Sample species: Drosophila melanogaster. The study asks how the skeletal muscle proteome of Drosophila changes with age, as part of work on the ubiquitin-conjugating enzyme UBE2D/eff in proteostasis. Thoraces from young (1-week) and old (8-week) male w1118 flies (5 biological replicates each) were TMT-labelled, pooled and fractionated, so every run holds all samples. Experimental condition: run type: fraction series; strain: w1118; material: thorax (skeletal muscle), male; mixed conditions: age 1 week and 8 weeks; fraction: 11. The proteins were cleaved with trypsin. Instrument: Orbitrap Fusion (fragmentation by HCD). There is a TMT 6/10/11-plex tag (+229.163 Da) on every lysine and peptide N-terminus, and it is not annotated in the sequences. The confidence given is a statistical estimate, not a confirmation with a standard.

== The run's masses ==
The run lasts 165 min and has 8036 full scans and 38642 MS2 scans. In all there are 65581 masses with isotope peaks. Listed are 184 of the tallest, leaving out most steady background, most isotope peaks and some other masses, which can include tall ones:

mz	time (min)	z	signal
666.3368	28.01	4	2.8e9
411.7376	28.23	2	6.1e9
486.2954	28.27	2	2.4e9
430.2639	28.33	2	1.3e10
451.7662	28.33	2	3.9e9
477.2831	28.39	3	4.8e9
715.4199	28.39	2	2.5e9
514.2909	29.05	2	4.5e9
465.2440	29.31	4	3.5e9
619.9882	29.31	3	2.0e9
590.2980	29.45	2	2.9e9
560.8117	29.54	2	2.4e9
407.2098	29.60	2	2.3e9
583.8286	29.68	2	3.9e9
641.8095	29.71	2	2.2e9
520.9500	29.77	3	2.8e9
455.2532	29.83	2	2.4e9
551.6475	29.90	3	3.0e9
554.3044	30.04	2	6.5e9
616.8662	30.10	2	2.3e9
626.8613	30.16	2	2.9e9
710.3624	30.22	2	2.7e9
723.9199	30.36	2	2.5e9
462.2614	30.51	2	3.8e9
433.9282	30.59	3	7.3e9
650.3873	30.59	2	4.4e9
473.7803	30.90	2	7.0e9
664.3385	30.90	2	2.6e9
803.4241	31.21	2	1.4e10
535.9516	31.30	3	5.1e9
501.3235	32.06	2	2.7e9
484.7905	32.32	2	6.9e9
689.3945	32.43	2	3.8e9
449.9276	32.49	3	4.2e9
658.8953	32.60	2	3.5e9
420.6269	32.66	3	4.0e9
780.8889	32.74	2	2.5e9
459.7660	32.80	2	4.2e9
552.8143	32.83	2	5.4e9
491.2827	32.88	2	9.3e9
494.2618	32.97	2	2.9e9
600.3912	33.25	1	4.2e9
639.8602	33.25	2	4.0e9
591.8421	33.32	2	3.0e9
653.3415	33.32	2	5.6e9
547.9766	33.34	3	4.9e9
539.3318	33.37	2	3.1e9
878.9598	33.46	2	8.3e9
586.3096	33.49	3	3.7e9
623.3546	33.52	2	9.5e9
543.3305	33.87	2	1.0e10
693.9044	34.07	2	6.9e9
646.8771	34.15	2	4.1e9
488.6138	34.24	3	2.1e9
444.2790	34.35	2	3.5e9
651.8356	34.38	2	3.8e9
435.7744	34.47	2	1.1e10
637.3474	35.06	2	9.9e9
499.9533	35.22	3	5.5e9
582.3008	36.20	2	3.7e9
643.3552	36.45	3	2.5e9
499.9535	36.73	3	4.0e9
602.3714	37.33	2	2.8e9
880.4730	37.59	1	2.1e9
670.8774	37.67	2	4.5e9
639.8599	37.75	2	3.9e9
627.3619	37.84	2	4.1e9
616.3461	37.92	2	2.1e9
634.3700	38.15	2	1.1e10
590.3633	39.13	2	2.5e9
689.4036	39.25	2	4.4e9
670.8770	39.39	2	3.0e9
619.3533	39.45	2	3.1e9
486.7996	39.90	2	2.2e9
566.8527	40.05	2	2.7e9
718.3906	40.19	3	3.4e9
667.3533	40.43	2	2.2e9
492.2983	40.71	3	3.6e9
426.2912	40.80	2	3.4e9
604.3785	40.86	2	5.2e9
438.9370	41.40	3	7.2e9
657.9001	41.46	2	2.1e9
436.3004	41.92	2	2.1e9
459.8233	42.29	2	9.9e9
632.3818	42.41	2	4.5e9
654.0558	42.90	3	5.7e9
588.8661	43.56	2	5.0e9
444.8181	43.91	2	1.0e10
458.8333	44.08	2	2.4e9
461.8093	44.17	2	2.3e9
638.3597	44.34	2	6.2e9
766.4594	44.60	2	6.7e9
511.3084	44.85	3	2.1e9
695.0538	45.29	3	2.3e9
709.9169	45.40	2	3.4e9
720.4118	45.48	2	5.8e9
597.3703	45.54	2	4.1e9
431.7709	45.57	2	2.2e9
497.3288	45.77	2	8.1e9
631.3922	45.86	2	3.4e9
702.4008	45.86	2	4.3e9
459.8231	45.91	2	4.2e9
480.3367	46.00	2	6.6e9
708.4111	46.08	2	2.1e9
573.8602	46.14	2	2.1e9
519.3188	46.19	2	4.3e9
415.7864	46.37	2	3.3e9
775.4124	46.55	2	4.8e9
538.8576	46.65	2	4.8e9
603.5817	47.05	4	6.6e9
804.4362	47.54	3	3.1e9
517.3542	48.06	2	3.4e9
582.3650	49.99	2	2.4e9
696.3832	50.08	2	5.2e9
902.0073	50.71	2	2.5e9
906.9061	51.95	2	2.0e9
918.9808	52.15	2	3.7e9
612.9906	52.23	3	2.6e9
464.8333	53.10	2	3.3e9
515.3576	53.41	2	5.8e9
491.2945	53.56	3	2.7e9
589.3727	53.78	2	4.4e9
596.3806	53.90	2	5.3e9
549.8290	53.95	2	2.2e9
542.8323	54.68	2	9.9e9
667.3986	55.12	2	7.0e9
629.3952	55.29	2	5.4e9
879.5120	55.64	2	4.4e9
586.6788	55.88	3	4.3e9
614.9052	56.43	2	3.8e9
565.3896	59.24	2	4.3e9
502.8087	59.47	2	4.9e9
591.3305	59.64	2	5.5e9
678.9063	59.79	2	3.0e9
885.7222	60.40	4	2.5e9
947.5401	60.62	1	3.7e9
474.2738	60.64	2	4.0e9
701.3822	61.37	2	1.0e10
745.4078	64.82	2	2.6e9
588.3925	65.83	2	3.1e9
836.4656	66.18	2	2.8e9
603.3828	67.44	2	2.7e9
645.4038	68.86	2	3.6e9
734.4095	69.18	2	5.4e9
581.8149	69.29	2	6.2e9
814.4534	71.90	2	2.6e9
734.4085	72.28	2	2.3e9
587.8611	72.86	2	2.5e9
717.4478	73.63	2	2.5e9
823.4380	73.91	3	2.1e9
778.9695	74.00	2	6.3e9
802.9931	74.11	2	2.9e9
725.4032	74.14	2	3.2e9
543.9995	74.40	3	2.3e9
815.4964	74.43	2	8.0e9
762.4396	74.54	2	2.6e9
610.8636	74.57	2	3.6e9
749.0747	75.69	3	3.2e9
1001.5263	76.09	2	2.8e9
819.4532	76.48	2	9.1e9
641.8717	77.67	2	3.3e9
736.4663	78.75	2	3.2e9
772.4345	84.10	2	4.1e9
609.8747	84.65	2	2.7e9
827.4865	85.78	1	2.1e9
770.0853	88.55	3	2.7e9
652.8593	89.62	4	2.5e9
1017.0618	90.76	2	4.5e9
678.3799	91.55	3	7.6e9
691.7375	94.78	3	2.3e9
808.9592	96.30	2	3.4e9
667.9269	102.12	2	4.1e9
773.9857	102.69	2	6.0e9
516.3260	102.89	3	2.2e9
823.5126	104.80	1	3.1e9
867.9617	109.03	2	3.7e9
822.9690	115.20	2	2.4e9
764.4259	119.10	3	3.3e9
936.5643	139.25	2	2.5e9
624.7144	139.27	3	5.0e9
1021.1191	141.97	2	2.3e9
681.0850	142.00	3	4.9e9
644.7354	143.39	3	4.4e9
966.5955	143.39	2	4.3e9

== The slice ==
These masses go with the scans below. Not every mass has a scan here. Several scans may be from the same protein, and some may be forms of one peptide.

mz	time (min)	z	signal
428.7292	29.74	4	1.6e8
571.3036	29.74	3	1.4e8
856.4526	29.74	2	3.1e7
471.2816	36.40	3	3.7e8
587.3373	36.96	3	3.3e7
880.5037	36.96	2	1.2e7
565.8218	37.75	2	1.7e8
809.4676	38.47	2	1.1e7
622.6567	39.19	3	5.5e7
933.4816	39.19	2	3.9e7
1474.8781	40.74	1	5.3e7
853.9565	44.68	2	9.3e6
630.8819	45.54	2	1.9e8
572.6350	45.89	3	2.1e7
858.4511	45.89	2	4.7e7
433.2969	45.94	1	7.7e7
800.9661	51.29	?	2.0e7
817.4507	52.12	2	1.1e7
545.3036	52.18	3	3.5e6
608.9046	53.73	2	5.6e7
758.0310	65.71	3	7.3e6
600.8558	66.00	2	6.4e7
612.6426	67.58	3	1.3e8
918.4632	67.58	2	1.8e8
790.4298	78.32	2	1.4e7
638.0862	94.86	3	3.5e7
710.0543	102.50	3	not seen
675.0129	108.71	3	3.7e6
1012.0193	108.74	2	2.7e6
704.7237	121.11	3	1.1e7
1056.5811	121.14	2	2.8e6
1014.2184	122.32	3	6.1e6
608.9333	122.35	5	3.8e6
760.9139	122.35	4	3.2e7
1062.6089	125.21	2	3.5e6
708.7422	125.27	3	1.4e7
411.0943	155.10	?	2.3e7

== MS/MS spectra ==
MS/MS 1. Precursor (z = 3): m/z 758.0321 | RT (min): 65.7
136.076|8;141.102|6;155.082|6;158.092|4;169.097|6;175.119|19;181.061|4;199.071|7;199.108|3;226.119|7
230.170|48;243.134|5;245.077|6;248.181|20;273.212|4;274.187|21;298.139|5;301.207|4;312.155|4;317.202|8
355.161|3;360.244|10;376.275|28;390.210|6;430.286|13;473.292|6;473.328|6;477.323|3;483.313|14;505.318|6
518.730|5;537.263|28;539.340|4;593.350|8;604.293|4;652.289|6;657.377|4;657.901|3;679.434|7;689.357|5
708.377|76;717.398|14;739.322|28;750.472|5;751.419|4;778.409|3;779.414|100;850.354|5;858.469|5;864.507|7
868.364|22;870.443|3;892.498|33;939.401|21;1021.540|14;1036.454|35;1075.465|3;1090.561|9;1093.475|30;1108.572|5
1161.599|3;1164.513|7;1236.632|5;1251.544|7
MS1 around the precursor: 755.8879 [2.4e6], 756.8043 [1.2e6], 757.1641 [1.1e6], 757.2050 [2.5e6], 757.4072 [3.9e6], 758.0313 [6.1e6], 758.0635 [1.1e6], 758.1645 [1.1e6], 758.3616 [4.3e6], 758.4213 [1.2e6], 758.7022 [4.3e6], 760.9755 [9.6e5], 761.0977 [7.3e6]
Ion assignments:
y1 +R 175.119
y5 537.263
y6 +D 652.289
y7 +S 739.322
y8 +E 868.364
y9 +A 939.401
y10 +P 1036.454
y10^2+ 518.730
y11 +G 1093.475
y12 +A 1164.513
y13 +S 1251.544
b1 +S 317.202
b2 +L 430.286
b3 +Y 593.350
b4 +D 708.377
b5 +A 779.414
b6 +L 892.498
b7 +E 1021.540
b8 +S 1108.572
b10 +AG 1236.632
y1-NH3 158.092
y8-H2O 850.354
y11-H2O 1075.465
b8-H2O 1090.561
b9-H2O 1161.599
a5 751.419
a6 864.507
internal PA-CO 141.102
internal GP 155.082
internal PA 169.097
internal AGP 226.119
internal LE 243.134
internal PAE 298.139
internal GPAE 355.161
immonium Y 136.076
intact tag 230.170
Potential peptides:
  SLYDALESAGPAESDSTSSR (prob. 99%)
Source protein: Ubiquitin-protein ligase E3C (Dmel\CG3356, Q9W196)

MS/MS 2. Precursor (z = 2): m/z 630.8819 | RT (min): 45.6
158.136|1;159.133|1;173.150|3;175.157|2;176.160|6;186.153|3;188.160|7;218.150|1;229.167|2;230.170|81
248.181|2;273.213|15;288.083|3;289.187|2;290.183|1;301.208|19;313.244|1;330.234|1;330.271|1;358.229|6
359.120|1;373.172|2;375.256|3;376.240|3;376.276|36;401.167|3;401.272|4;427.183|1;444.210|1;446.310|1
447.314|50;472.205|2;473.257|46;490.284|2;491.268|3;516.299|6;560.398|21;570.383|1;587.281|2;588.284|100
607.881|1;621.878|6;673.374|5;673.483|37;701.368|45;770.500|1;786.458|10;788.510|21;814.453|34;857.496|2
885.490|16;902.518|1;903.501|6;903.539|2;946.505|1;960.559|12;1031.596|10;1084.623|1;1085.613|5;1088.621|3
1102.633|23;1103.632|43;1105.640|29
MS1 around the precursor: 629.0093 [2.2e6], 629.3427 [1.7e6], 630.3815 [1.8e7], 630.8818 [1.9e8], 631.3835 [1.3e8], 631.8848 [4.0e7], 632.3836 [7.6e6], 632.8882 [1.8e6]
Ion assignments:
y1 +K 376.276
y2 +A 447.314
y3 +I 560.398
y4 +L 673.483
y5 +D 788.510
y6 +D 903.539
y7 +G 960.559
b1 +A 301.208
b2 +G 358.229
b3 +D 473.257
b4 +D 588.284
b5 +L 701.368
b6 +I 814.453
b7 +A 885.490
y5-H2O 770.500
a1 273.213
a2 330.234
a5 673.374
a6 786.458
a7 857.496
precursor-H2O^2+ 621.878
internal GDD 288.083
internal GDDL 401.167
intact tag 230.170
Potential peptides:
  AGDDLIAK (prob. 99%)
Source protein: Probable glutamine--tRNA ligase (GlnRS, Q9Y105)

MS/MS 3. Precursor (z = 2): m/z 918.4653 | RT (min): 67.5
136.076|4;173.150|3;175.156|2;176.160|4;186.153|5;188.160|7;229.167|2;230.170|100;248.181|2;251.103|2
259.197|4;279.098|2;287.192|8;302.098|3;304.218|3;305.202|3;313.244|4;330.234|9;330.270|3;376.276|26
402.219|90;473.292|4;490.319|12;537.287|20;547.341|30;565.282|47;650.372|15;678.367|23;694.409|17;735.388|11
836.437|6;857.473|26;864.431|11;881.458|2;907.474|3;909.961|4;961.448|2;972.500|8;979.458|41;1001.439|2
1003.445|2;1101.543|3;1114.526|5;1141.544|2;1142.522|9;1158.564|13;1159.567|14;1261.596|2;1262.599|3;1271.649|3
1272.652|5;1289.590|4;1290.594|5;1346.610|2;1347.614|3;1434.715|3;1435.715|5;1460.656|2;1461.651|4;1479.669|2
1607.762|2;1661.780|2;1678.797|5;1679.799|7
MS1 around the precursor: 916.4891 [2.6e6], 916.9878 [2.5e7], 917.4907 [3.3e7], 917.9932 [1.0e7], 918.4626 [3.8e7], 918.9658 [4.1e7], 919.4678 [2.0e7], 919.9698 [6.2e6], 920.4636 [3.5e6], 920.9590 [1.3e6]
Ion assignments:
y1 +K 376.276
y2 +N 490.319
y3 +G 547.341
y4 +F 694.409
y5 +Y 857.473
y6 +D 972.500
y7 +E 1101.543
y8 +G 1158.564
y9 +I 1271.649
y10 +Y 1434.715
b1 +G 287.192
b2 +D 402.219
b3 +Y 565.282
b4 +I 678.367
b5 +G 735.388
b6 +E 864.431
b7 +D 979.458
b8 +Y 1142.522
b9 +F 1289.590
b10 +G 1346.610
b11 +N 1460.656
y2-NH3 473.292
y8-NH3 1141.544
b7-H2O 961.448
a1 259.197
a3 537.287
a4 650.372
a6 836.437
a8 1114.526
a9 1261.596
precursor-NH3^2+ 909.961
internal DY-CO 251.103
internal DY 279.098
internal GED 302.098
immonium Y 136.076
intact tag 230.170
y8 13C 1159.567
a9 13C 1262.599
y9 13C 1272.652
b9 13C 1290.594
b10 13C 1347.614
y10 13C 1435.715
Potential peptides:
  GDYIGEDYFGNK (prob. 99%)
Source protein: LD39232p2 (Dmel\CG43346, M9NEW0)

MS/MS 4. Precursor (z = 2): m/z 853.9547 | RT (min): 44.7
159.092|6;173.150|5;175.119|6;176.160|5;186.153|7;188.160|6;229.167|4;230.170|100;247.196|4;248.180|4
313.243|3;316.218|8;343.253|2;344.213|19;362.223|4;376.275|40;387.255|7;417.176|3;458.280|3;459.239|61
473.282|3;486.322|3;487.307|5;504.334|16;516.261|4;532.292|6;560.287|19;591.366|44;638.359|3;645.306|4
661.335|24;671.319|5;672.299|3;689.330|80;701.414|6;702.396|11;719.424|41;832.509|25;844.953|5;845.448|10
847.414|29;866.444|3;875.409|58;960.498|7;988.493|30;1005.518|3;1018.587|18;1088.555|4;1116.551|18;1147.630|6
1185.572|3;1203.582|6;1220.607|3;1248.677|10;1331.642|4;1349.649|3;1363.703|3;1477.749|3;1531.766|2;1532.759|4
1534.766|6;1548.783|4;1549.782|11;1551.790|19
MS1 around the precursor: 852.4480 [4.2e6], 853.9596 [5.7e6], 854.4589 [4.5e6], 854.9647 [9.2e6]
Ion assignments:
y1 +K 376.275
y2 +Q 504.334
y3 +S 591.366
y4 +Q 719.424
y5 +I 832.509
y6 +W 1018.587
y7 +E 1147.630
y8 +T 1248.677
y9 +D 1363.703
b1 +N 344.213
b2 +D 459.239
b3 +T 560.287
b4 +E 689.330
b5 +W 875.409
b6 +I 988.493
b7 +Q 1116.551
b8 +S 1203.582
b9 +Q 1331.642
y2-H2O 486.322
y2-NH3 487.307
y4-H2O 701.414
y4-NH3 702.396
b4-H2O 671.319
b4-NH3 672.299
b8-H2O 1185.572
a1 316.218
a3 532.292
a4 661.335
a5 847.414
a6 960.498
a7 1088.555
precursor-H2O^2+ 844.953
precursor-NH3^2+ 845.448
internal TEW 417.176
immonium W 159.092
intact tag 230.170
Potential peptides:
  NDTEWIQSQK (prob. 90%)
Source protein: Ductus ejaculatorius peptide 99B (Dup99B, P81160)

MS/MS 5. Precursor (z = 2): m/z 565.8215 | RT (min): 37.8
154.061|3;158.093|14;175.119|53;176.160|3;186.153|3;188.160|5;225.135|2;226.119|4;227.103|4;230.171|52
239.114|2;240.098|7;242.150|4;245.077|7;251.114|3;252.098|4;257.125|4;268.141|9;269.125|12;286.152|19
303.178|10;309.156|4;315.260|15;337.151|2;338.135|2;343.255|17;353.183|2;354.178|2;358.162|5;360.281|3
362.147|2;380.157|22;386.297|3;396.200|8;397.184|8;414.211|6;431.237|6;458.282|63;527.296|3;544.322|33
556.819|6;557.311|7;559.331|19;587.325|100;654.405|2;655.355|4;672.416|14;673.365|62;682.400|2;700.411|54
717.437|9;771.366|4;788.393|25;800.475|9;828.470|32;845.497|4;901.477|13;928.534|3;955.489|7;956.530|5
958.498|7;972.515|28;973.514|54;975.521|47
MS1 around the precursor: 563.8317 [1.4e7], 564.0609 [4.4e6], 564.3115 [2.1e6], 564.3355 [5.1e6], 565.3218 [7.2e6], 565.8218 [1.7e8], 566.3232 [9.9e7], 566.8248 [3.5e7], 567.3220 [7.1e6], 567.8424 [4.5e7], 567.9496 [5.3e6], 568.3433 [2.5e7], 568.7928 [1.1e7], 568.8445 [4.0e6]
Ion assignments:
y1 +R 175.119
y2 +Q 303.178
y3 +Q 431.237
y4 +L 544.322
y5 +E 673.365
y6 +D 788.393
b1 +L 343.255
b2 +D 458.282
b3 +E 587.325
b4 +L 700.411
b5 +Q 828.470
b6 +Q 956.530
y1-NH3 158.093
y2-NH3 286.152
y3-NH3 414.211
y4-NH3 527.296
y5-H2O 655.355
y6-NH3 771.366
b4-H2O 682.400
a1 315.260
a3 559.331
a4 672.416
a5 800.475
a6 928.534
precursor-H2O^2+ 556.819
precursor-NH3^2+ 557.311
internal LQ 242.150
internal DE 245.077
internal QQ 257.125
internal DEL 358.162
intact tag 230.171
Potential peptides:
  LDELQQR (prob. 99%)
Source protein: CAP, isoform AC (CAP, A0A6M3QH40)

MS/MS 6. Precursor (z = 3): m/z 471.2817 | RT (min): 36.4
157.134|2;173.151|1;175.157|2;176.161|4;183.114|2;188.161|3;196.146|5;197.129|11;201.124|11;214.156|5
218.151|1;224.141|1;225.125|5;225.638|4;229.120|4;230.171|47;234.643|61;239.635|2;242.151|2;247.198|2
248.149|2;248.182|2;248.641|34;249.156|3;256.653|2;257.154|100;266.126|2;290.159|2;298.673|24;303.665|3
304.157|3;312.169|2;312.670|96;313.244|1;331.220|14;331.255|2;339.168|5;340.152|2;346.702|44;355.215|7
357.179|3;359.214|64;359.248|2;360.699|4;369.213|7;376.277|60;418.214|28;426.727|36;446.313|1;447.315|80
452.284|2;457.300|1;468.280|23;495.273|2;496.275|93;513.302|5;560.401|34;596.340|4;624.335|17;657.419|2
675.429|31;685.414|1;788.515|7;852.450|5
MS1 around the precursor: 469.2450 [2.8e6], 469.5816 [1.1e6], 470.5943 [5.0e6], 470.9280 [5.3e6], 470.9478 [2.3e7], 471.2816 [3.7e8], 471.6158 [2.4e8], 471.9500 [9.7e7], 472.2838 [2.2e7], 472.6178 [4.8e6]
Ion assignments:
y1 +K 376.277
y2 +A 447.315
y3 +L 560.401
y4 +D 675.429
y5 +L 788.515
b1 +E 359.214
b2 +H 496.275
b2^2+ 248.641
b3 +Q 624.335
b3^2+ 312.670
b4^2+ +L 369.213
b5 +D 852.450
b5^2+ 426.727
y1-NH3 359.248
y4-H2O 657.419
b2-H2O^2+ 239.635
b3-H2O^2+ 303.665
b3-NH3^2+ 304.157
b4-NH3^2+ 360.699
b5-NH3^2+ 418.214
a1 331.220
a2 468.280
a3 596.340
internal LD-CO 201.124
internal QL-CO 214.156
internal LD 229.120
internal QL 242.151
internal HQ 266.126
internal QLD 357.179
intact tag 230.171
Potential peptides:
  EHQLDLAK (prob. 99%)
Source protein: Dihydrolipoamide acetyltransferase component of pyruvate dehydrogenase complex (Dbct, Q9VXY3)

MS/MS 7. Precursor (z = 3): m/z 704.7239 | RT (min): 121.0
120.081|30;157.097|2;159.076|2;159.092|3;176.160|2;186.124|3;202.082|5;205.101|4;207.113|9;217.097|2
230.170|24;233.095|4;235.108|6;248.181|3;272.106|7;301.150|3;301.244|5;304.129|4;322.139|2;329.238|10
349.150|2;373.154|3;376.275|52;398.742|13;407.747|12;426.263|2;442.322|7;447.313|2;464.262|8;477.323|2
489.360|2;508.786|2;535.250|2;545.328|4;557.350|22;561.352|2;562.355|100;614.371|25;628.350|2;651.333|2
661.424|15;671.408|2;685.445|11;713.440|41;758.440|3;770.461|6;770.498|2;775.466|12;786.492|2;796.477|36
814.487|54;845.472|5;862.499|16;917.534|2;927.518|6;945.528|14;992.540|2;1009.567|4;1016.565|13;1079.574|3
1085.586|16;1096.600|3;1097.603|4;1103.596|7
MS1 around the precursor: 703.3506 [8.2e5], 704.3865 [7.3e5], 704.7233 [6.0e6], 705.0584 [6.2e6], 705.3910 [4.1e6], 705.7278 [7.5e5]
Ion assignments:
y1 +K 376.275
y2 +W 562.355
y3 +V 661.424
y4 +N 775.466
y5 +S 862.499
y6 +F 1009.567
y7 +S 1096.600
b1 +V 329.238
b2 +I 442.322
b3 +D 557.350
b4 +G 614.371
b5 +V 713.440
b6 +T 814.487
b7 +M 945.528
b8 +A 1016.565
b9 +S 1103.596
y2-NH3 545.328
y4-NH3 758.440
y5-NH3 845.472
y6-NH3 992.540
y7-NH3 1079.574
b6-H2O 796.477
b7-H2O 927.518
b9-H2O 1085.586
a1 301.244
a5 685.445
a6 786.492
a7 917.534
internal GV 157.097
internal AS 159.076
internal SN 202.082
internal TM-CO 205.101
internal SF-CO 207.113
internal SF-H2O 217.097
internal TM 233.095
internal SF 235.108
internal SNV 301.150
internal SFS-H2O 304.129
internal SFS 322.139
internal FSN 349.150
immonium F 120.081
immonium W 159.092
intact tag 230.170
y7 13C 1097.603
Potential peptides:
  VIDGVTMASFSNVWK (prob. 99%)
Source protein: Dihydrolipoamide acetyltransferase component of pyruvate dehydrogenase complex (Dbct, Q9VXY3)

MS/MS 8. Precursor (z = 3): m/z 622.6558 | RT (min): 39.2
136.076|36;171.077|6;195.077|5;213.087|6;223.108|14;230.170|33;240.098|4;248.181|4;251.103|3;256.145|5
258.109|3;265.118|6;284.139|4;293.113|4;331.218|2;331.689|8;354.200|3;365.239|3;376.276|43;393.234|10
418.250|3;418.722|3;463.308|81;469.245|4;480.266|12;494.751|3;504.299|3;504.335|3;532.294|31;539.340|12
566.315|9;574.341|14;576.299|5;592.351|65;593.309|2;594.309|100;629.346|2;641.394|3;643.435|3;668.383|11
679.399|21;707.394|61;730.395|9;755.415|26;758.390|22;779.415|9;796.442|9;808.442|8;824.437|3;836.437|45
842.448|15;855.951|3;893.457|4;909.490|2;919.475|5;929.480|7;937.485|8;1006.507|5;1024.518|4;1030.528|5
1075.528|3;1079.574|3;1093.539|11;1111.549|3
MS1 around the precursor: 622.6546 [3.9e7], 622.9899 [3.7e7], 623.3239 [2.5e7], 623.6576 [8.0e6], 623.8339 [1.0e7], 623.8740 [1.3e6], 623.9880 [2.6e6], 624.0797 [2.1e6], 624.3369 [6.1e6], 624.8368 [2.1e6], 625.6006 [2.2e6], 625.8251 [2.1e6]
Ion assignments:
y1 +K 376.276
y2 +S 463.308
y3 +E 592.351
y4 +Y 755.415
y5 +S 842.448
y6 +S 929.480
y7 +T 1030.528
b1 +Y 393.234
b2 +S 480.266
b3 +N 594.309
b4 +I 707.394
b5 +E 836.437
b6 +T 937.485
b7 +S 1024.518
b8 +S 1111.549
y3-H2O 574.341
y5-H2O 824.437
b3-H2O 576.299
b6-H2O 919.475
b7-H2O 1006.507
b8-H2O 1093.539
a1 365.239
a3 566.315
a4 679.399
a5 808.442
a6 909.490
internal SY-CO 223.108
internal SY 251.103
internal YE-CO 265.118
internal YE 293.113
immonium Y 136.076
intact tag 230.170
Potential peptides:
  YSNIETSSYESK (prob. 99%)
Source protein: CAP, isoform AC (CAP, A0A6M3QH40)

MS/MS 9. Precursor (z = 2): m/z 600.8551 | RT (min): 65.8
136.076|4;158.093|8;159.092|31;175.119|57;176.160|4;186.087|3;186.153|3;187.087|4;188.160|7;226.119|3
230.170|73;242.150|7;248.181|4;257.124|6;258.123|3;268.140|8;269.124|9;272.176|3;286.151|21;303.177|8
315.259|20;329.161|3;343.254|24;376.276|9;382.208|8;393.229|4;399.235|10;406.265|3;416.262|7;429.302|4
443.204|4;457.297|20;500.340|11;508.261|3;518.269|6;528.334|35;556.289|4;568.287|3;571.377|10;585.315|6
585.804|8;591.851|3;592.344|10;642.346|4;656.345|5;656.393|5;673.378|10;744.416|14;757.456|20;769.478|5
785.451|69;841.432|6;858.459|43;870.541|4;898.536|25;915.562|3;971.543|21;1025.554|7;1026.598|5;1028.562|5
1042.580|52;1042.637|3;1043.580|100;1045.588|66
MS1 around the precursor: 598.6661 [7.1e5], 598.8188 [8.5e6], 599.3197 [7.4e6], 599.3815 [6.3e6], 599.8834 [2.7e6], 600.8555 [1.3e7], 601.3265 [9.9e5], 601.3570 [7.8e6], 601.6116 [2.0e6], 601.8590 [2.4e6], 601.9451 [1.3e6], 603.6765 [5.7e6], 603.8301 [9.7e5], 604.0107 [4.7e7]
Ion assignments:
y1 +R 175.119
y2 +Q 303.177
y3 +L 416.262
y5 +AW 673.378
y6 +A 744.416
y7 +N 858.459
b1 +L 343.254
b2 +N 457.297
b3 +A 528.334
b5 +AW 785.451
b6 +L 898.536
b7 +Q 1026.598
y1-NH3 158.093
y2-NH3 286.151
y3-NH3 399.235
y4-NH3 585.315
y7-NH3 841.432
a1 315.259
a2 429.302
a3 500.340
a5 757.456
a6 870.541
precursor-H2O^2+ 591.851
precursor-NH3^2+ 592.344
internal NA 186.087
internal LQ 242.150
internal NAA 257.124
internal AW 258.123
internal AAW 329.161
internal NAAW 443.204
immonium W 159.092
intact tag 230.170
Potential peptides:
  LNAAWLQR (prob. 99%)
Source protein: Puromycin-sensitive aminopeptidase (Psa-RC, E8NH92)

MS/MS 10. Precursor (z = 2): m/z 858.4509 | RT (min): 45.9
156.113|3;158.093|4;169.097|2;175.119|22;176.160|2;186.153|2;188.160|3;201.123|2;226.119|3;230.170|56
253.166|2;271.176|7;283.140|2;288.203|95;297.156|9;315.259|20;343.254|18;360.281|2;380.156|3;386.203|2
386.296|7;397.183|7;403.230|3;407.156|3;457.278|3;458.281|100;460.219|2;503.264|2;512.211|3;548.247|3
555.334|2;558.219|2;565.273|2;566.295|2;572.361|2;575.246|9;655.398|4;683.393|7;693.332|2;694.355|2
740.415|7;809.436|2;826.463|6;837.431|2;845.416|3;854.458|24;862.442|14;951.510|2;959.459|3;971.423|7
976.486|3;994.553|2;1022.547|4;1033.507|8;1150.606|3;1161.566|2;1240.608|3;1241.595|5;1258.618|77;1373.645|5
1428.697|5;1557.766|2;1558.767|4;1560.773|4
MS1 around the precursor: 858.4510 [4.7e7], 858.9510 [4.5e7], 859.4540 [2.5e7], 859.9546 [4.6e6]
Ion assignments:
y1 +R 175.119
y2 +I 288.203
y3 +D 403.230
y4 +Y 566.295
y5 +Q 694.355
y7 +PA 862.442
y8 +N 976.486
y9 +G 1033.507
y10 +Q 1161.566
y11 +P 1258.618
y12 +D 1373.645
b1 +I 343.254
b2 +D 458.281
b3 +P 555.334
b4 +Q 683.393
b5 +G 740.415
b6 +N 854.458
b7 +P 951.510
b8 +A 1022.547
b9 +Q 1150.606
b11 +YD 1428.697
y1-NH3 158.093
y2-NH3 271.176
y3-NH3 386.203
y7-NH3 845.416
y8-NH3 959.459
y11-H2O 1240.608
y11-NH3 1241.595
b6-NH3 837.431
a1 315.259
a4 655.398
a6 826.463
a8 994.553
internal PA 169.097
internal PQ 226.119
internal PQG 283.140
internal PAQ 297.156
internal PQGN 397.183
internal QYD 407.156
internal PAQY 460.219
internal PQGNPA 565.273
internal PAQYD 575.246
intact tag 230.170
Potential peptides:
  IDPQGNPAQYDIR (prob. 99%)
Source protein: mitogen-activated protein kinase kinase (lic, Q9U983)

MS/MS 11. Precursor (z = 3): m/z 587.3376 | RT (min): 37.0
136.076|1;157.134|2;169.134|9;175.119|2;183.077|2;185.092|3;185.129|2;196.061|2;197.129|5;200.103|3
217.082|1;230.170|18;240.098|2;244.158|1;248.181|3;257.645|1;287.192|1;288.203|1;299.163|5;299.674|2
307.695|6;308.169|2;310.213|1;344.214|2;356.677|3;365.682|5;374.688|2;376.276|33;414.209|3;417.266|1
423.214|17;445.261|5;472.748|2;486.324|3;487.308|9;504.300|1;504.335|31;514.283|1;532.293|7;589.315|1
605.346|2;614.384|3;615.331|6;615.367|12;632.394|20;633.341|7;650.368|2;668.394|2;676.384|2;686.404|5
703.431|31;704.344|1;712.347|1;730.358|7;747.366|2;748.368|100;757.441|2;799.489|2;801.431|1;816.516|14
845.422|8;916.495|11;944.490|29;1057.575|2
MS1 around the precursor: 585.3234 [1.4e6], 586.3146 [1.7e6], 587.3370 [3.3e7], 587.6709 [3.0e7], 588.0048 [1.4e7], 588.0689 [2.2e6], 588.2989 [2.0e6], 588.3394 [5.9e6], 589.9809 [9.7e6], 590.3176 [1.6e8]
Ion assignments:
y1 +K 376.276
y2 +Q 504.335
y3 +Q 632.394
y4 +A 703.431
y5 +I 816.516
b1 +G 287.192
b2 +G 344.214
b3 +T 445.261
b4 +S 532.293
b5 +T 633.341
b6 +D 748.368
b7 +P 845.422
b8 +V 944.490
b9 +I 1057.575
y2-H2O 486.324
y2-NH3 487.308
y2-NH3^2+ 244.158
y3-H2O 614.384
y3-NH3 615.367
y4-NH3 686.404
y5-NH3 799.489
b4-H2O 514.283
b5-H2O 615.331
b6-H2O 730.358
a3 417.266
a4 504.300
a5 605.346
a8 916.495
internal IA-CO 157.134
internal PV-CO 169.134
internal IA 185.129
internal PV 197.129
internal AQ 200.103
internal TD 217.082
internal PVI 310.213
intact tag 230.170
Potential peptides:
  GGTSTDPVIAQQK (prob. 99%)
Source protein: ADP-ribosylation factor GTPase activating protein 3, isoform H (ArfGAP3, A8JNX0)

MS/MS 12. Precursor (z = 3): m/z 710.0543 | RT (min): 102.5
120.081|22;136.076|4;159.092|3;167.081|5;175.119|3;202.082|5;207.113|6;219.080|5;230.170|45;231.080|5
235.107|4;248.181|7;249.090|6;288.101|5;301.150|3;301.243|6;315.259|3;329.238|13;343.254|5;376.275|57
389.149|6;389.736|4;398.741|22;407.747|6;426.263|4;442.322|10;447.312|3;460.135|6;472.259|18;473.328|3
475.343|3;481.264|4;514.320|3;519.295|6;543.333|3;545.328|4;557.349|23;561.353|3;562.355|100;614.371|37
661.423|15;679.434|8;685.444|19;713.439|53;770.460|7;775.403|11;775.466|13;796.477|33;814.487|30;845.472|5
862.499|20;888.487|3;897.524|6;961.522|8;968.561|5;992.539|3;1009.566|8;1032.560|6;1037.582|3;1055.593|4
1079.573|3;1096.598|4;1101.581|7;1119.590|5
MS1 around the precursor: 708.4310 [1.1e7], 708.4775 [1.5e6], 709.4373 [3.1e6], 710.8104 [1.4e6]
Relative to scan 7, the neutral mass is about 15.99 Da heavier. Recurring here: that scan's b6, y1, y2, y3, y4, y5, y6 and y7. Shifted by that mass: scan 7's b7 to 961.522, b8 to 1032.560, b9 to 1119.590.
Ion assignments:
y1 +K 376.275
y2 +W 562.355
y3 +V 661.423
y4 +N 775.466
y5 +S 862.499
y6 +F 1009.566
y7 +S 1096.598
b1 +V 329.238
b2 +I 442.322
b3 +D 557.349
b4 +G 614.371
b5 +V 713.439
b6 +T 814.487
b7 +M[Oxidation] 961.522
b8 +A 1032.560
b9 +S 1119.590
y2-NH3 545.328
y5-NH3 845.472
y6-NH3 992.539
y7-NH3 1079.573
b6-H2O 796.477
b7-CH4SO 897.524
b8-CH4SO 968.561
b9-CH4SO 1055.593
b9-H2O 1101.581
a1 301.243
a5 685.444
internal SN 202.082
internal SF-CO 207.113
internal M[Oxidation]A 219.080
internal TM[Oxidation]-H2O 231.080
internal SF 235.107
internal TM[Oxidation] 249.090
internal SNV 301.150
immonium F 120.081
immonium W 159.092
intact tag 230.170
Potential peptides:
  VIDGVTM[Oxidation]ASFSNVWK (prob. 99%)
Source protein: Dihydrolipoamide acetyltransferase component of pyruvate dehydrogenase complex (Dbct, Q9VXY3)

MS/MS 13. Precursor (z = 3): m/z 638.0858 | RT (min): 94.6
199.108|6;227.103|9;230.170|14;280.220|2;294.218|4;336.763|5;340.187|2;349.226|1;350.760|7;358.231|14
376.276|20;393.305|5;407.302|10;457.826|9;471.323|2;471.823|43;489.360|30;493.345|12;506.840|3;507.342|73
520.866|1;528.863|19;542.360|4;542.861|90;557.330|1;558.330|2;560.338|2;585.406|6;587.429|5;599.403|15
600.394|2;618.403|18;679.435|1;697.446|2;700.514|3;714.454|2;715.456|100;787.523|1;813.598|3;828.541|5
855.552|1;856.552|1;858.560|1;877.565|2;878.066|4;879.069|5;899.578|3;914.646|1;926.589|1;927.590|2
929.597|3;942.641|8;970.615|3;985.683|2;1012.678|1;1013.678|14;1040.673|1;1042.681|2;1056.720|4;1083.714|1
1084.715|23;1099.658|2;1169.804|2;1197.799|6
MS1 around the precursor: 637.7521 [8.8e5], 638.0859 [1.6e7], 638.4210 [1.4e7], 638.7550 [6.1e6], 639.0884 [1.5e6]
Ion assignments:
y1 +K 376.276
y2 +L 489.360
y3 +E 618.403
y4 +P 715.456
y4^2+ 358.231
y5 +I 828.541
y6 +A 899.578
y7 +A 970.615
y8 +E 1099.658
b1 +K 587.429
b1^2+ 294.218
b2 +L 700.514
b2^2+ 350.760
b3 +L 813.598
b3^2+ 407.302
b4 +E 942.641
b4^2+ 471.823
b5 +A 1013.678
b5^2+ 507.342
b6 +A 1084.715
b6^2+ 542.861
b7 +I 1197.799
b7^2+ 599.403
y3-H2O 600.394
y4-H2O 697.446
y4-H2O^2+ 349.226
a4 914.646
a5 985.683
a6 1056.720
a7 1169.804
internal PE-CO 199.108
internal PE 227.103
internal IPE 340.187
intact tag 230.170
Potential peptides:
  KLLEAAIPELK (prob. 99%)
Source protein: Malate dehydrogenase, mitochondrial (Mdh2, Q9VEB1)

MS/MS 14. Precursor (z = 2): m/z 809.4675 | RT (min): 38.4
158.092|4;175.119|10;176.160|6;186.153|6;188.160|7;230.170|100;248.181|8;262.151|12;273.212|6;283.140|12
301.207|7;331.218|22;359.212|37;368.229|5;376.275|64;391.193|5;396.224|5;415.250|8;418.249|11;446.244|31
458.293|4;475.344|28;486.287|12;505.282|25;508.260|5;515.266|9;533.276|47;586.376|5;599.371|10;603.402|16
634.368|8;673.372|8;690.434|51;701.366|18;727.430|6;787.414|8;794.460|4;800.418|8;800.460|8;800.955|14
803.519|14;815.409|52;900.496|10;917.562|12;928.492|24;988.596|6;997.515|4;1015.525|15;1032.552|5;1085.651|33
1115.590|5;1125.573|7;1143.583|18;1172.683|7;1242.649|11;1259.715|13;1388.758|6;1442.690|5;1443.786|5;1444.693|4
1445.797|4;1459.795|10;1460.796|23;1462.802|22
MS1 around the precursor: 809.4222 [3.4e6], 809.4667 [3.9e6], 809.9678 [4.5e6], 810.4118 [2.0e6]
Ion assignments:
y1 +K 376.275
y2 +V 475.344
y3 +Q 603.402
y4 +S 690.434
y5 +I 803.519
y6 +N 917.562
y7 +A 988.596
y8 +P 1085.651
y9 +S 1172.683
y10 +S 1259.715
b1 +E 359.212
b2 +S 446.244
b3 +S 533.276
b5 +PA 701.366
b6 +N 815.409
b7 +I 928.492
b8 +S 1015.525
b9 +Q 1143.583
b10 +V 1242.649
y3-NH3 586.376
y7-NH3^2+ 486.287
b3-H2O 515.266
b8-H2O 997.515
b9-H2O 1125.573
a1 331.218
a2 418.249
a3 505.282
a5 673.372
a6 787.414
a7 900.496
a9 1115.590
precursor-H2O^2+ 800.460
precursor-NH3^2+ 800.955
internal PAN 283.140
internal PANI 396.224
intact tag 230.170
Potential peptides:
  ESSPANISQVK (prob. 99%)
Source protein: Rho GTPase activating protein at 1A, isoform E (RhoGAP1A, X2JC00)

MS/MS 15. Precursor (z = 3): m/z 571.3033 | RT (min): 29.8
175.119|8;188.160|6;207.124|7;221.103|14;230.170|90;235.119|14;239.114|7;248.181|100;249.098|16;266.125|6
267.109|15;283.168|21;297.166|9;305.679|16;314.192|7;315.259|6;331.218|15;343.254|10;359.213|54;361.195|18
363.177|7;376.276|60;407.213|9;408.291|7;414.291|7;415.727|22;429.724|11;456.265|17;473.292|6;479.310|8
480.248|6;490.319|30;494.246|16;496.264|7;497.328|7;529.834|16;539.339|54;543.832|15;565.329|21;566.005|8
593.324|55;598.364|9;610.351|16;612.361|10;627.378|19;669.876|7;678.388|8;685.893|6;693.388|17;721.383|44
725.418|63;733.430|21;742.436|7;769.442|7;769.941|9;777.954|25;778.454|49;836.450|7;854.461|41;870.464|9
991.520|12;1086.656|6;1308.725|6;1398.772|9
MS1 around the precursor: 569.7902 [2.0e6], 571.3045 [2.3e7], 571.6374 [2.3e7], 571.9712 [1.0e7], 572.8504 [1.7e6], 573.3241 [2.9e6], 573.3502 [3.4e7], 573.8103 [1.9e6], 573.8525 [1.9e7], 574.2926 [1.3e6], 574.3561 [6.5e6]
Ion assignments:
y1 +K 376.276
y2 +Y 539.339
y3 +W 725.418
y4 +E 854.461
y5 +H 991.520
y5^2+ 496.264
b1 +E 359.213
b2 +P 456.265
b3 +H 593.324
b3^2+ 297.166
b4 +Q 721.383
b4^2+ 361.195
b5^2+ +H 429.724
b6^2+ +E 494.246
y4-H2O 836.450
a1 331.218
a3 565.329
a4 693.388
internal PH-CO 207.124
internal PH 235.119
internal HE-CO 239.114
internal HE-H2O 249.098
internal HQ 266.125
internal HE 267.109
internal PHQ 363.177
intact tag 230.170
Potential peptides:
  EPHQHEWYK (prob. 99%)
Source protein: CAP, isoform AC (CAP, A0A6M3QH40)

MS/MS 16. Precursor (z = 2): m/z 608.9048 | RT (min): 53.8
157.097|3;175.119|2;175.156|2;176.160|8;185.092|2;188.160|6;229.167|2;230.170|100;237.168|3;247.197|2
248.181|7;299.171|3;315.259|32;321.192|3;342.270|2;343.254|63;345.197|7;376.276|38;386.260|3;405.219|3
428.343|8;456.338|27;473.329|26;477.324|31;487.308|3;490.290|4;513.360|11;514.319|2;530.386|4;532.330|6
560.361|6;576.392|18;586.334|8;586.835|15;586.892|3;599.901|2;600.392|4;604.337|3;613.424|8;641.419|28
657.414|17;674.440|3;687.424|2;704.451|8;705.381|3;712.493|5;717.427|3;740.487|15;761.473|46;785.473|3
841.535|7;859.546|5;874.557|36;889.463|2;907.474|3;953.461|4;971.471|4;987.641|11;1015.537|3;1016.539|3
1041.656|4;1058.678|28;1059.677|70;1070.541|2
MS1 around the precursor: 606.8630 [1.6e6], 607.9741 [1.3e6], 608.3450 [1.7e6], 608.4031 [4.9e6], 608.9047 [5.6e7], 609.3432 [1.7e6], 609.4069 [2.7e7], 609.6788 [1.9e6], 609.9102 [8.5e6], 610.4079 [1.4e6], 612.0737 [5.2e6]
Ion assignments:
y1 +K 376.276
y2 +T 477.324
y3 +V 576.392
y4 +Q 704.451
y5 +G 761.473
y6 +I 874.557
b1 +L 343.254
b2 +I 456.338
b3 +G 513.360
b4 +Q 641.419
b5 +V 740.487
b6 +T 841.535
y4-NH3 687.424
a1 315.259
a2 428.343
a4 613.424
a5 712.493
precursor-H2O^2+ 599.901
precursor-NH3^2+ 600.392
internal IGQ 299.171
intact tag 230.170
Potential peptides:
  LIGQVTK (prob. 99%)
Source protein: FI06727p (CG32023-RA, B5RJ31)

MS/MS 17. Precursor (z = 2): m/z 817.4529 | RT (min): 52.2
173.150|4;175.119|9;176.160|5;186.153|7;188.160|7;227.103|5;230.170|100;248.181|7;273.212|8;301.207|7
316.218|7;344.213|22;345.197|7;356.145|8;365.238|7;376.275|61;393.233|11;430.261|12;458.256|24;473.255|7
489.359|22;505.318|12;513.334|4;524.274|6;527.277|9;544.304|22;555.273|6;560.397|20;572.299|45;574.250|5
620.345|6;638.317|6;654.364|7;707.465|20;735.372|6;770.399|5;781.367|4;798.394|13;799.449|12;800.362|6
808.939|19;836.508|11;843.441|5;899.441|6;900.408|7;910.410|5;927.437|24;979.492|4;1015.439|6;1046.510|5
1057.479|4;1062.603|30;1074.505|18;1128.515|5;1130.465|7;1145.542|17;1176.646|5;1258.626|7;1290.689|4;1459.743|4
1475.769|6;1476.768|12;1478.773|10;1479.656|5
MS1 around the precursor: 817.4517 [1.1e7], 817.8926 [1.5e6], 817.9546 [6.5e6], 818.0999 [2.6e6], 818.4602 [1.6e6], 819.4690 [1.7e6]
Ion assignments:
y1 +K 376.275
y2 +I 489.359
y3 +A 560.397
y4 +F 707.465
y5 +E 836.508
y7 +PE 1062.603
y8 +N 1176.646
y9 +N 1290.689
b1 +N 344.213
b2 +N 458.256
b3 +N 572.299
b5 +PE 798.394
b6 +E 927.437
b7 +F 1074.505
b8 +A 1145.542
b9 +I 1258.626
b3-NH3 555.273
b5-NH3 781.367
b6-NH3 910.410
b7-NH3 1057.479
b8-NH3 1128.515
a1 316.218
a2 430.261
a3 544.304
a5 770.399
a6 899.441
a7 1046.510
precursor-NH3^2+ 808.939
internal PE 227.103
internal PEE 356.145
internal PEEFA 574.250
intact tag 230.170
Potential peptides:
  NNNPEEFAIK (prob. 99%)
Source protein: GH08712p (Snr1, Q24090)

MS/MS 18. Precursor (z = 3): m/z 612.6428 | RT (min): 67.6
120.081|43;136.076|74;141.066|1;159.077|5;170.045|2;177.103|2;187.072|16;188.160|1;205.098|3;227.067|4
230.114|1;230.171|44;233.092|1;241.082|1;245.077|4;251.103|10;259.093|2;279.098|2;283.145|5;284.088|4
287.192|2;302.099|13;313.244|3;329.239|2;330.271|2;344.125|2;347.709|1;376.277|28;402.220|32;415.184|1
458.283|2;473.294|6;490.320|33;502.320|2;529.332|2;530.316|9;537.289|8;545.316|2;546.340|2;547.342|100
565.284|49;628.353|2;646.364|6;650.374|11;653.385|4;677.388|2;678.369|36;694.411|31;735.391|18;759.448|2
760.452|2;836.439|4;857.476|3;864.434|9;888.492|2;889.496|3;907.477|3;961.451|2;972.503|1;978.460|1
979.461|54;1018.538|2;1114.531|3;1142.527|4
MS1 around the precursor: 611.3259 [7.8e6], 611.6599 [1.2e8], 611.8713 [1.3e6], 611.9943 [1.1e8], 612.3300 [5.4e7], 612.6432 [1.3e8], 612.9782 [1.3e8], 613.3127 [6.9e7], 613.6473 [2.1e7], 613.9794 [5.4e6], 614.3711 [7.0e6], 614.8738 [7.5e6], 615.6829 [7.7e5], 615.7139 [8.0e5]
The same neutral mass as scan 3, in a different charge state and at about the same time. The peaks in common include scan 3's b7, b8, y1, y2, y3, y4, y5 and y6.
Ion assignments:
y1 +K 376.277
y2 +N 490.320
y3 +G 547.342
y4 +F 694.411
y4^2+ 347.709
y5 +Y 857.476
y6 +D 972.503
b1 +G 287.192
b2 +D 402.220
b3 +Y 565.284
b4 +I 678.369
b5 +G 735.391
b6 +E 864.434
b7 +D 979.461
b8 +Y 1142.527
y2-NH3 473.294
y3-H2O 529.332
y3-NH3 530.316
y4-NH3 677.388
b7-H2O 961.451
a3 537.289
a4 650.374
a6 836.439
a8 1114.531
internal GE-CO 159.077
internal FG-CO 177.103
internal GE 187.072
internal FG 205.098
internal ED-H2O 227.067
internal ED 245.077
internal DY-CO 251.103
internal DY 279.098
internal GED-H2O 284.088
internal GED 302.099
internal IGED 415.184
immonium F 120.081
immonium Y 136.076
intact tag 230.171
Potential peptides:
  GDYIGEDYFGNK (prob. 99%)
Source protein: LD39232p2 (Dmel\CG43346, M9NEW0)
Probably co-isolated: VESTIEEYYNK, 3+, precursor 611.66. Ions: b2 458.283, b3 545.316, b4 646.364, y3 653.385, b5 759.448, b6 888.492

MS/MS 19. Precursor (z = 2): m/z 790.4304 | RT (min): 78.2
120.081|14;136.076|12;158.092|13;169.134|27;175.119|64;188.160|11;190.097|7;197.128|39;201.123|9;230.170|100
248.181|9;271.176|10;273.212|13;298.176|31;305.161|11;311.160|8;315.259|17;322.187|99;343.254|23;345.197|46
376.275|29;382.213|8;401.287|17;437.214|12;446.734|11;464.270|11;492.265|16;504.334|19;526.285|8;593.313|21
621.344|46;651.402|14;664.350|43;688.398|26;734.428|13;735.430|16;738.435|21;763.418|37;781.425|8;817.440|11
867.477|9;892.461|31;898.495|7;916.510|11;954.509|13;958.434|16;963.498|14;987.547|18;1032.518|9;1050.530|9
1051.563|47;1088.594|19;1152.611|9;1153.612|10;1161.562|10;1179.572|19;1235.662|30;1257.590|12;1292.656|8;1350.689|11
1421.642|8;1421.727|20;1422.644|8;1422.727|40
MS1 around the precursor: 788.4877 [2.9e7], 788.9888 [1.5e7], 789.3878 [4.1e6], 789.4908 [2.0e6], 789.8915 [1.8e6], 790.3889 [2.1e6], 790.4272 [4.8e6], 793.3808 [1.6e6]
Ion assignments:
y1 +R 175.119
y3 +LI 401.287
y6 +ASE 688.398
y7 +E 817.440
y8 +V 916.510
y9 +A 987.547
y10 +T 1088.594
y11 +F 1235.662
b1 +D 345.197
b2 +F 492.265
b3 +T 593.313
b4 +A 664.350
b5 +V 763.418
b6 +E 892.461
b7 +A 963.498
b8 +S 1050.530
b9 +E 1179.572
b10 +L 1292.656
y1-NH3 158.092
y2-NH3 271.176
y8-H2O 898.495
b8-H2O 1032.518
b9-H2O 1161.562
a2 464.270
precursor-H2O^2+ 781.425
immonium F 120.081
intact tag 230.170
Potential peptides:
  DFTAVEASELIR (prob. 99%)
Source protein: Proteasome subunit beta type-4 (Prosbeta7, Q9VNA5)

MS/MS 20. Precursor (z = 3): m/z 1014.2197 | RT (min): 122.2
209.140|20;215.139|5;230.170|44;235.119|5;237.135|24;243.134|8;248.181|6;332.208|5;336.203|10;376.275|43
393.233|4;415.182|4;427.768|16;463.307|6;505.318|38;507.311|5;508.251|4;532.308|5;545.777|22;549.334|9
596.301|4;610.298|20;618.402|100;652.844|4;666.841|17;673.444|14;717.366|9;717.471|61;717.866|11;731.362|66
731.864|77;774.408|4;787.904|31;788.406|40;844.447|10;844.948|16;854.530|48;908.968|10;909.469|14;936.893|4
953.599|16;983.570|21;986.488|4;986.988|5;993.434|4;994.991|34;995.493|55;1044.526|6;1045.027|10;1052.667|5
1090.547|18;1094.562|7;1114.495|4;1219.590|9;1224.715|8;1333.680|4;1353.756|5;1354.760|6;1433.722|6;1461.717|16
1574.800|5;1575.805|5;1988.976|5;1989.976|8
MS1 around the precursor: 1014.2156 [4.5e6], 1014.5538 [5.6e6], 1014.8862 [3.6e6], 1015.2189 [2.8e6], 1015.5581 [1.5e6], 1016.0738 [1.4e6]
Ion assignments:
y1 +K 376.275
y2 +E 505.318
y3 +L 618.402
y4 +V 717.471
y5 +H 854.530
y5^2+ 427.768
y6 +V 953.599
y7 +V 1052.667
y9 +GD 1224.715
y10 +E 1353.756
b1 +Y 393.233
b2 +R 549.334
b7 1090.547
b7^2+ 545.777
b8 +E 1219.590
b8^2+ 610.298
b9^2+ +L 666.841
b10 +E 1461.717
b10^2+ 731.362
b11 +L 1574.800
b11^2+ 787.904
b12^2+ +L 844.447
b13^2+ +E 908.968
b15 +GD 1988.976
b15^2+ 994.991
b16^2+ +V 1044.526
b2-NH3 532.308
a10 1433.722
internal VH-CO 209.140
internal EL-CO 215.139
internal VH 237.135
internal EL 243.134
internal VVH 336.203
internal LEGD 415.182
intact tag 230.170
b10^2+ 13C 731.864
b11^2+ 13C 788.406
b12^2+ 13C 844.948
b13^2+ 13C 909.469
b15^2+ 13C 995.493
b16^2+ 13C 1045.027
y10 13C 1354.760
b11 13C 1575.805
b15 13C 1989.976
Potential peptides:
  YRPQNSDELELLEGDVVHVLEK (prob. 99%)
Source protein: CAP, isoform AC (CAP, A0A6M3QH40)

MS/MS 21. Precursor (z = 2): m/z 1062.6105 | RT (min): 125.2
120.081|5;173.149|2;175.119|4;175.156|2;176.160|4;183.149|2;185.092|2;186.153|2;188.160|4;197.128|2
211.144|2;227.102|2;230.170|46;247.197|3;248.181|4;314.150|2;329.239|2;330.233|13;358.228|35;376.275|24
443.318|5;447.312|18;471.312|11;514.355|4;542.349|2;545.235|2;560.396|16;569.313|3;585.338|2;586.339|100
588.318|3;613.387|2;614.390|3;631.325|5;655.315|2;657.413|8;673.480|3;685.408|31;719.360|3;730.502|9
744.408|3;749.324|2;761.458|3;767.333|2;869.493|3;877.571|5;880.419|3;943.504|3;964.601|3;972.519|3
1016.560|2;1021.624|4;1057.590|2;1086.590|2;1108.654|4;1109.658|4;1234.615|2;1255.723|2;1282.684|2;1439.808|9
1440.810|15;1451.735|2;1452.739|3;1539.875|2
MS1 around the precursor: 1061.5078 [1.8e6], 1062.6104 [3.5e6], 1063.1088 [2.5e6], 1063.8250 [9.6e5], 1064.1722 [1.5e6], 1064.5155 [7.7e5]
Ion assignments:
y1 +K 376.275
y2 +A 447.312
y3 +L 560.396
y4 +I 673.480
y5 +G 730.502
y6 +F 877.571
y7 +S 964.601
y8 +G 1021.624
y9 +S 1108.654
y10 +F 1255.723
y12 +PS 1439.808
b1 +Q 358.228
b2 +I 471.312
b3 +D 586.339
b4 +V 685.408
b6 +PS 869.493
b7 +F 1016.560
b12 1451.735
b3-NH3 569.313
a1 330.233
a2 443.318
a4 657.413
internal PS 185.092
internal VP 197.128
immonium F 120.081
intact tag 230.170
y9 13C 1109.658
y12 13C 1440.810
b12 13C 1452.739
Potential peptides:
  QIDVPSFSGSFGILAK (prob. 99%)
Source protein: ATP synthase F(1) complex subunit delta, mitochondrial (ATPsyndelta, Q9W2X6)

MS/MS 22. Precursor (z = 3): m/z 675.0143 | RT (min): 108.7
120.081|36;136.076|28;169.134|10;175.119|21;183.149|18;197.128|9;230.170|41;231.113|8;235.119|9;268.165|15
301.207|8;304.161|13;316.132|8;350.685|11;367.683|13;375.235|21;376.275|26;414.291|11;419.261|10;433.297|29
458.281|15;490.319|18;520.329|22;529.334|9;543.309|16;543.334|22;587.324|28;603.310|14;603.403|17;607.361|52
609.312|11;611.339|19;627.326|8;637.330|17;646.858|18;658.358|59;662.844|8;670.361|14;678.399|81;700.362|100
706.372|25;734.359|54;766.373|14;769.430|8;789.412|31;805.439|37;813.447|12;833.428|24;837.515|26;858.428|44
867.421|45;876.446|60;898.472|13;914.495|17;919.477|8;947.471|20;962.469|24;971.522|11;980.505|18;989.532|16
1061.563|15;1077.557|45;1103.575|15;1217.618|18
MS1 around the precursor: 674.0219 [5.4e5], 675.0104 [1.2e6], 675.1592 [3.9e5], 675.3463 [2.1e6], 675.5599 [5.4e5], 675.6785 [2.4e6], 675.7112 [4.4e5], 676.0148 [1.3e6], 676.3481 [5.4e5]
Ion assignments:
y1 +R 175.119
y2 +E 304.161
y5 +GLE 603.310
y6 +P 700.362
y6^2+ 350.685
y7 +L 813.447
y8 +T 914.495
y9 +F 1061.563
b2 +LD 458.281
b3 +E 587.324
b4 +M[Oxidation] 734.359
b5 +V 833.428
b6 +E 962.469
b4-CH4SO 670.361
b5-CH4SO 769.430
b6-CH4SO 898.472
internal LPG 268.165
immonium F 120.081
intact tag 230.170
Potential peptides:
  LDEM[Oxidation]VEFTLPGLEER (prob. 99%)
Source protein: ATPase family AAA domain-containing protein 3A homolog (bor, Q9VEX6)

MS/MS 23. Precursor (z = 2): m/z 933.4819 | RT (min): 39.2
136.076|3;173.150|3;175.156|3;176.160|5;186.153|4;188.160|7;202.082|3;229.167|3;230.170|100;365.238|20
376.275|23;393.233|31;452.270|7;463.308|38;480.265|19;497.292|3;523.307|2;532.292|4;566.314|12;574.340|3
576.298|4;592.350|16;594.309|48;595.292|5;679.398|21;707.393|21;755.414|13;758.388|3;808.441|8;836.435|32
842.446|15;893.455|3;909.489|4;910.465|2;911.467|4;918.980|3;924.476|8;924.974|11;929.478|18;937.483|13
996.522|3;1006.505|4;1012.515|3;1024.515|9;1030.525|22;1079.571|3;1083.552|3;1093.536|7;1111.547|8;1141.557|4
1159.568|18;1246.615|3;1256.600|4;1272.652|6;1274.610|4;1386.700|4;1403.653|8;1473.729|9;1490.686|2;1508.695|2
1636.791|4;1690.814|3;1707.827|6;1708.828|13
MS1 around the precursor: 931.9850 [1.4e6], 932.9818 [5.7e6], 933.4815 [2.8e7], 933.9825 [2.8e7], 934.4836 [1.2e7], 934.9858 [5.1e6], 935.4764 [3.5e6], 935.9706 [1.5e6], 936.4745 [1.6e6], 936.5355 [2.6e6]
Same neutral mass as scan 8, at another charge and at about the same time. Shared peaks include scan 8's b8, y1, y2, y3, y4, y5, y6 and y7.
Ion assignments:
y1 +K 376.275
y2 +S 463.308
y3 +E 592.350
y4 +Y 755.414
y5 +S 842.446
y6 +S 929.478
y7 +T 1030.525
y8 +E 1159.568
y9 +I 1272.652
y10 +N 1386.700
y11 +S 1473.729
b1 +Y 393.233
b2 +S 480.265
b3 +N 594.309
b4 +I 707.393
b5 +E 836.435
b6 +T 937.483
b7 +S 1024.515
b8 +S 1111.547
b9 +Y 1274.610
b10 +E 1403.653
b11 +S 1490.686
y3-H2O 574.340
y6-H2O 911.467
y7-H2O 1012.515
y8-H2O 1141.557
b3-H2O 576.298
b7-H2O 1006.505
b8-H2O 1093.536
b9-H2O 1256.600
a1 365.238
a2 452.270
a3 566.314
a4 679.398
a5 808.441
a6 909.489
a7 996.522
a8 1083.552
a9 1246.615
precursor-H2O^2+ 924.476
precursor-NH3^2+ 924.974
internal SN 202.082
immonium Y 136.076
intact tag 230.170
Potential peptides:
  YSNIETSSYESK (prob. 99%)
Source protein: CAP, isoform AC (CAP, A0A6M3QH40)

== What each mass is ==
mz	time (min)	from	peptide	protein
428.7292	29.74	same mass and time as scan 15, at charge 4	EPHQHEWYK	CAP
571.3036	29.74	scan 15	EPHQHEWYK	CAP
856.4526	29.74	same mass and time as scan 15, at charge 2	EPHQHEWYK	CAP
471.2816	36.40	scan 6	EHQLDLAK	Dbct
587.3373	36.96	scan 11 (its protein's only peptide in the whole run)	GGTSTDPVIAQQK	ArfGAP3 (rests on one peptide)
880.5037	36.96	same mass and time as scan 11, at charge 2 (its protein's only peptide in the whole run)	GGTSTDPVIAQQK	ArfGAP3 (rests on one peptide)
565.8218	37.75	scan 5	LDELQQR	CAP
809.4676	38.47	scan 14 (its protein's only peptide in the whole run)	ESSPANISQVK	RhoGAP1A (rests on one peptide)
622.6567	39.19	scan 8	YSNIETSSYESK	CAP
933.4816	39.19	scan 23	YSNIETSSYESK	CAP
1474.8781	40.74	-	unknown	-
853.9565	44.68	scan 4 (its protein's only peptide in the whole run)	NDTEWIQSQK	Dup99B (rests on one peptide)
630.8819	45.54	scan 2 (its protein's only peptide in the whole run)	AGDDLIAK	GlnRS (rests on one peptide)
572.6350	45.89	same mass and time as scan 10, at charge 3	IDPQGNPAQYDIR	lic
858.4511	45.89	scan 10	IDPQGNPAQYDIR	lic
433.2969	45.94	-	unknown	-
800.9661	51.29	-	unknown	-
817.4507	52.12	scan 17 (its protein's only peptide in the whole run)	NNNPEEFAIK	Snr1 (rests on one peptide)
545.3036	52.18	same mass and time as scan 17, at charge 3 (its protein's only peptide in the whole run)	NNNPEEFAIK	Snr1 (rests on one peptide)
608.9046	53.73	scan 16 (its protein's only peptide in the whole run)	LIGQVTK	FI06727p (B5RJ31) (rests on one peptide)
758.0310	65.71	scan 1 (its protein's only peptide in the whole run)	SLYDALESAGPAESDSTSSR	Ubiquitin-protein ligase E3C (Q9W196) (rests on one peptide)
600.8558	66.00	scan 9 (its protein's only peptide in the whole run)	LNAAWLQR	Psa-RC (rests on one peptide)
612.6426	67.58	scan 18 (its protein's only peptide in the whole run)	GDYIGEDYFGNK	LD39232p2 (M9NEW0) (rests on one peptide)
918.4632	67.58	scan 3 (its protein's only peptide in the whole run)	GDYIGEDYFGNK	LD39232p2 (M9NEW0) (rests on one peptide)
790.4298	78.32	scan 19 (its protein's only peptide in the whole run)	DFTAVEASELIR	Prosbeta7 (rests on one peptide)
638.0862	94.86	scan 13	KLLEAAIPELK	Mdh2
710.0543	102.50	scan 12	VIDGVTM[Oxidation]ASFSNVWK	Dbct
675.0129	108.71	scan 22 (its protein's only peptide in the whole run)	LDEM[Oxidation]VEFTLPGLEER	bor (rests on one peptide)
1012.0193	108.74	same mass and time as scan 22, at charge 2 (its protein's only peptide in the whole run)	LDEM[Oxidation]VEFTLPGLEER	bor (rests on one peptide)
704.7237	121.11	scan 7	VIDGVTMASFSNVWK	Dbct
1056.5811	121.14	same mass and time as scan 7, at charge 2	VIDGVTMASFSNVWK	Dbct
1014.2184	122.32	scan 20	YRPQNSDELELLEGDVVHVLEK	CAP
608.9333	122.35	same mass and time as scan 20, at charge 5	YRPQNSDELELLEGDVVHVLEK	CAP
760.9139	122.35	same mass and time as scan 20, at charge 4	YRPQNSDELELLEGDVVHVLEK	CAP
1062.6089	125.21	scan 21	QIDVPSFSGSFGILAK	ATPsyndelta
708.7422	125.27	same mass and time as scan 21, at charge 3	QIDVPSFSGSFGILAK	ATPsyndelta
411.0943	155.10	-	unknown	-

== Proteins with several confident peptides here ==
- Scans 5, 8, 15, 20 and 23: 4 peptides of CAP, isoform AC (CAP, A0A6M3QH40). These scans cover residues 1205-1216, 1364-1370, 1981-1989 and 2520-2541 of its 2568 residues.
- Scans 6, 7 and 12: 2 peptides of Dihydrolipoamide acetyltransferase component of pyruvate dehydrogenase complex (Dbct, Q9VXY3). These scans cover residues 172-179 and 436-450 of its 462 residues.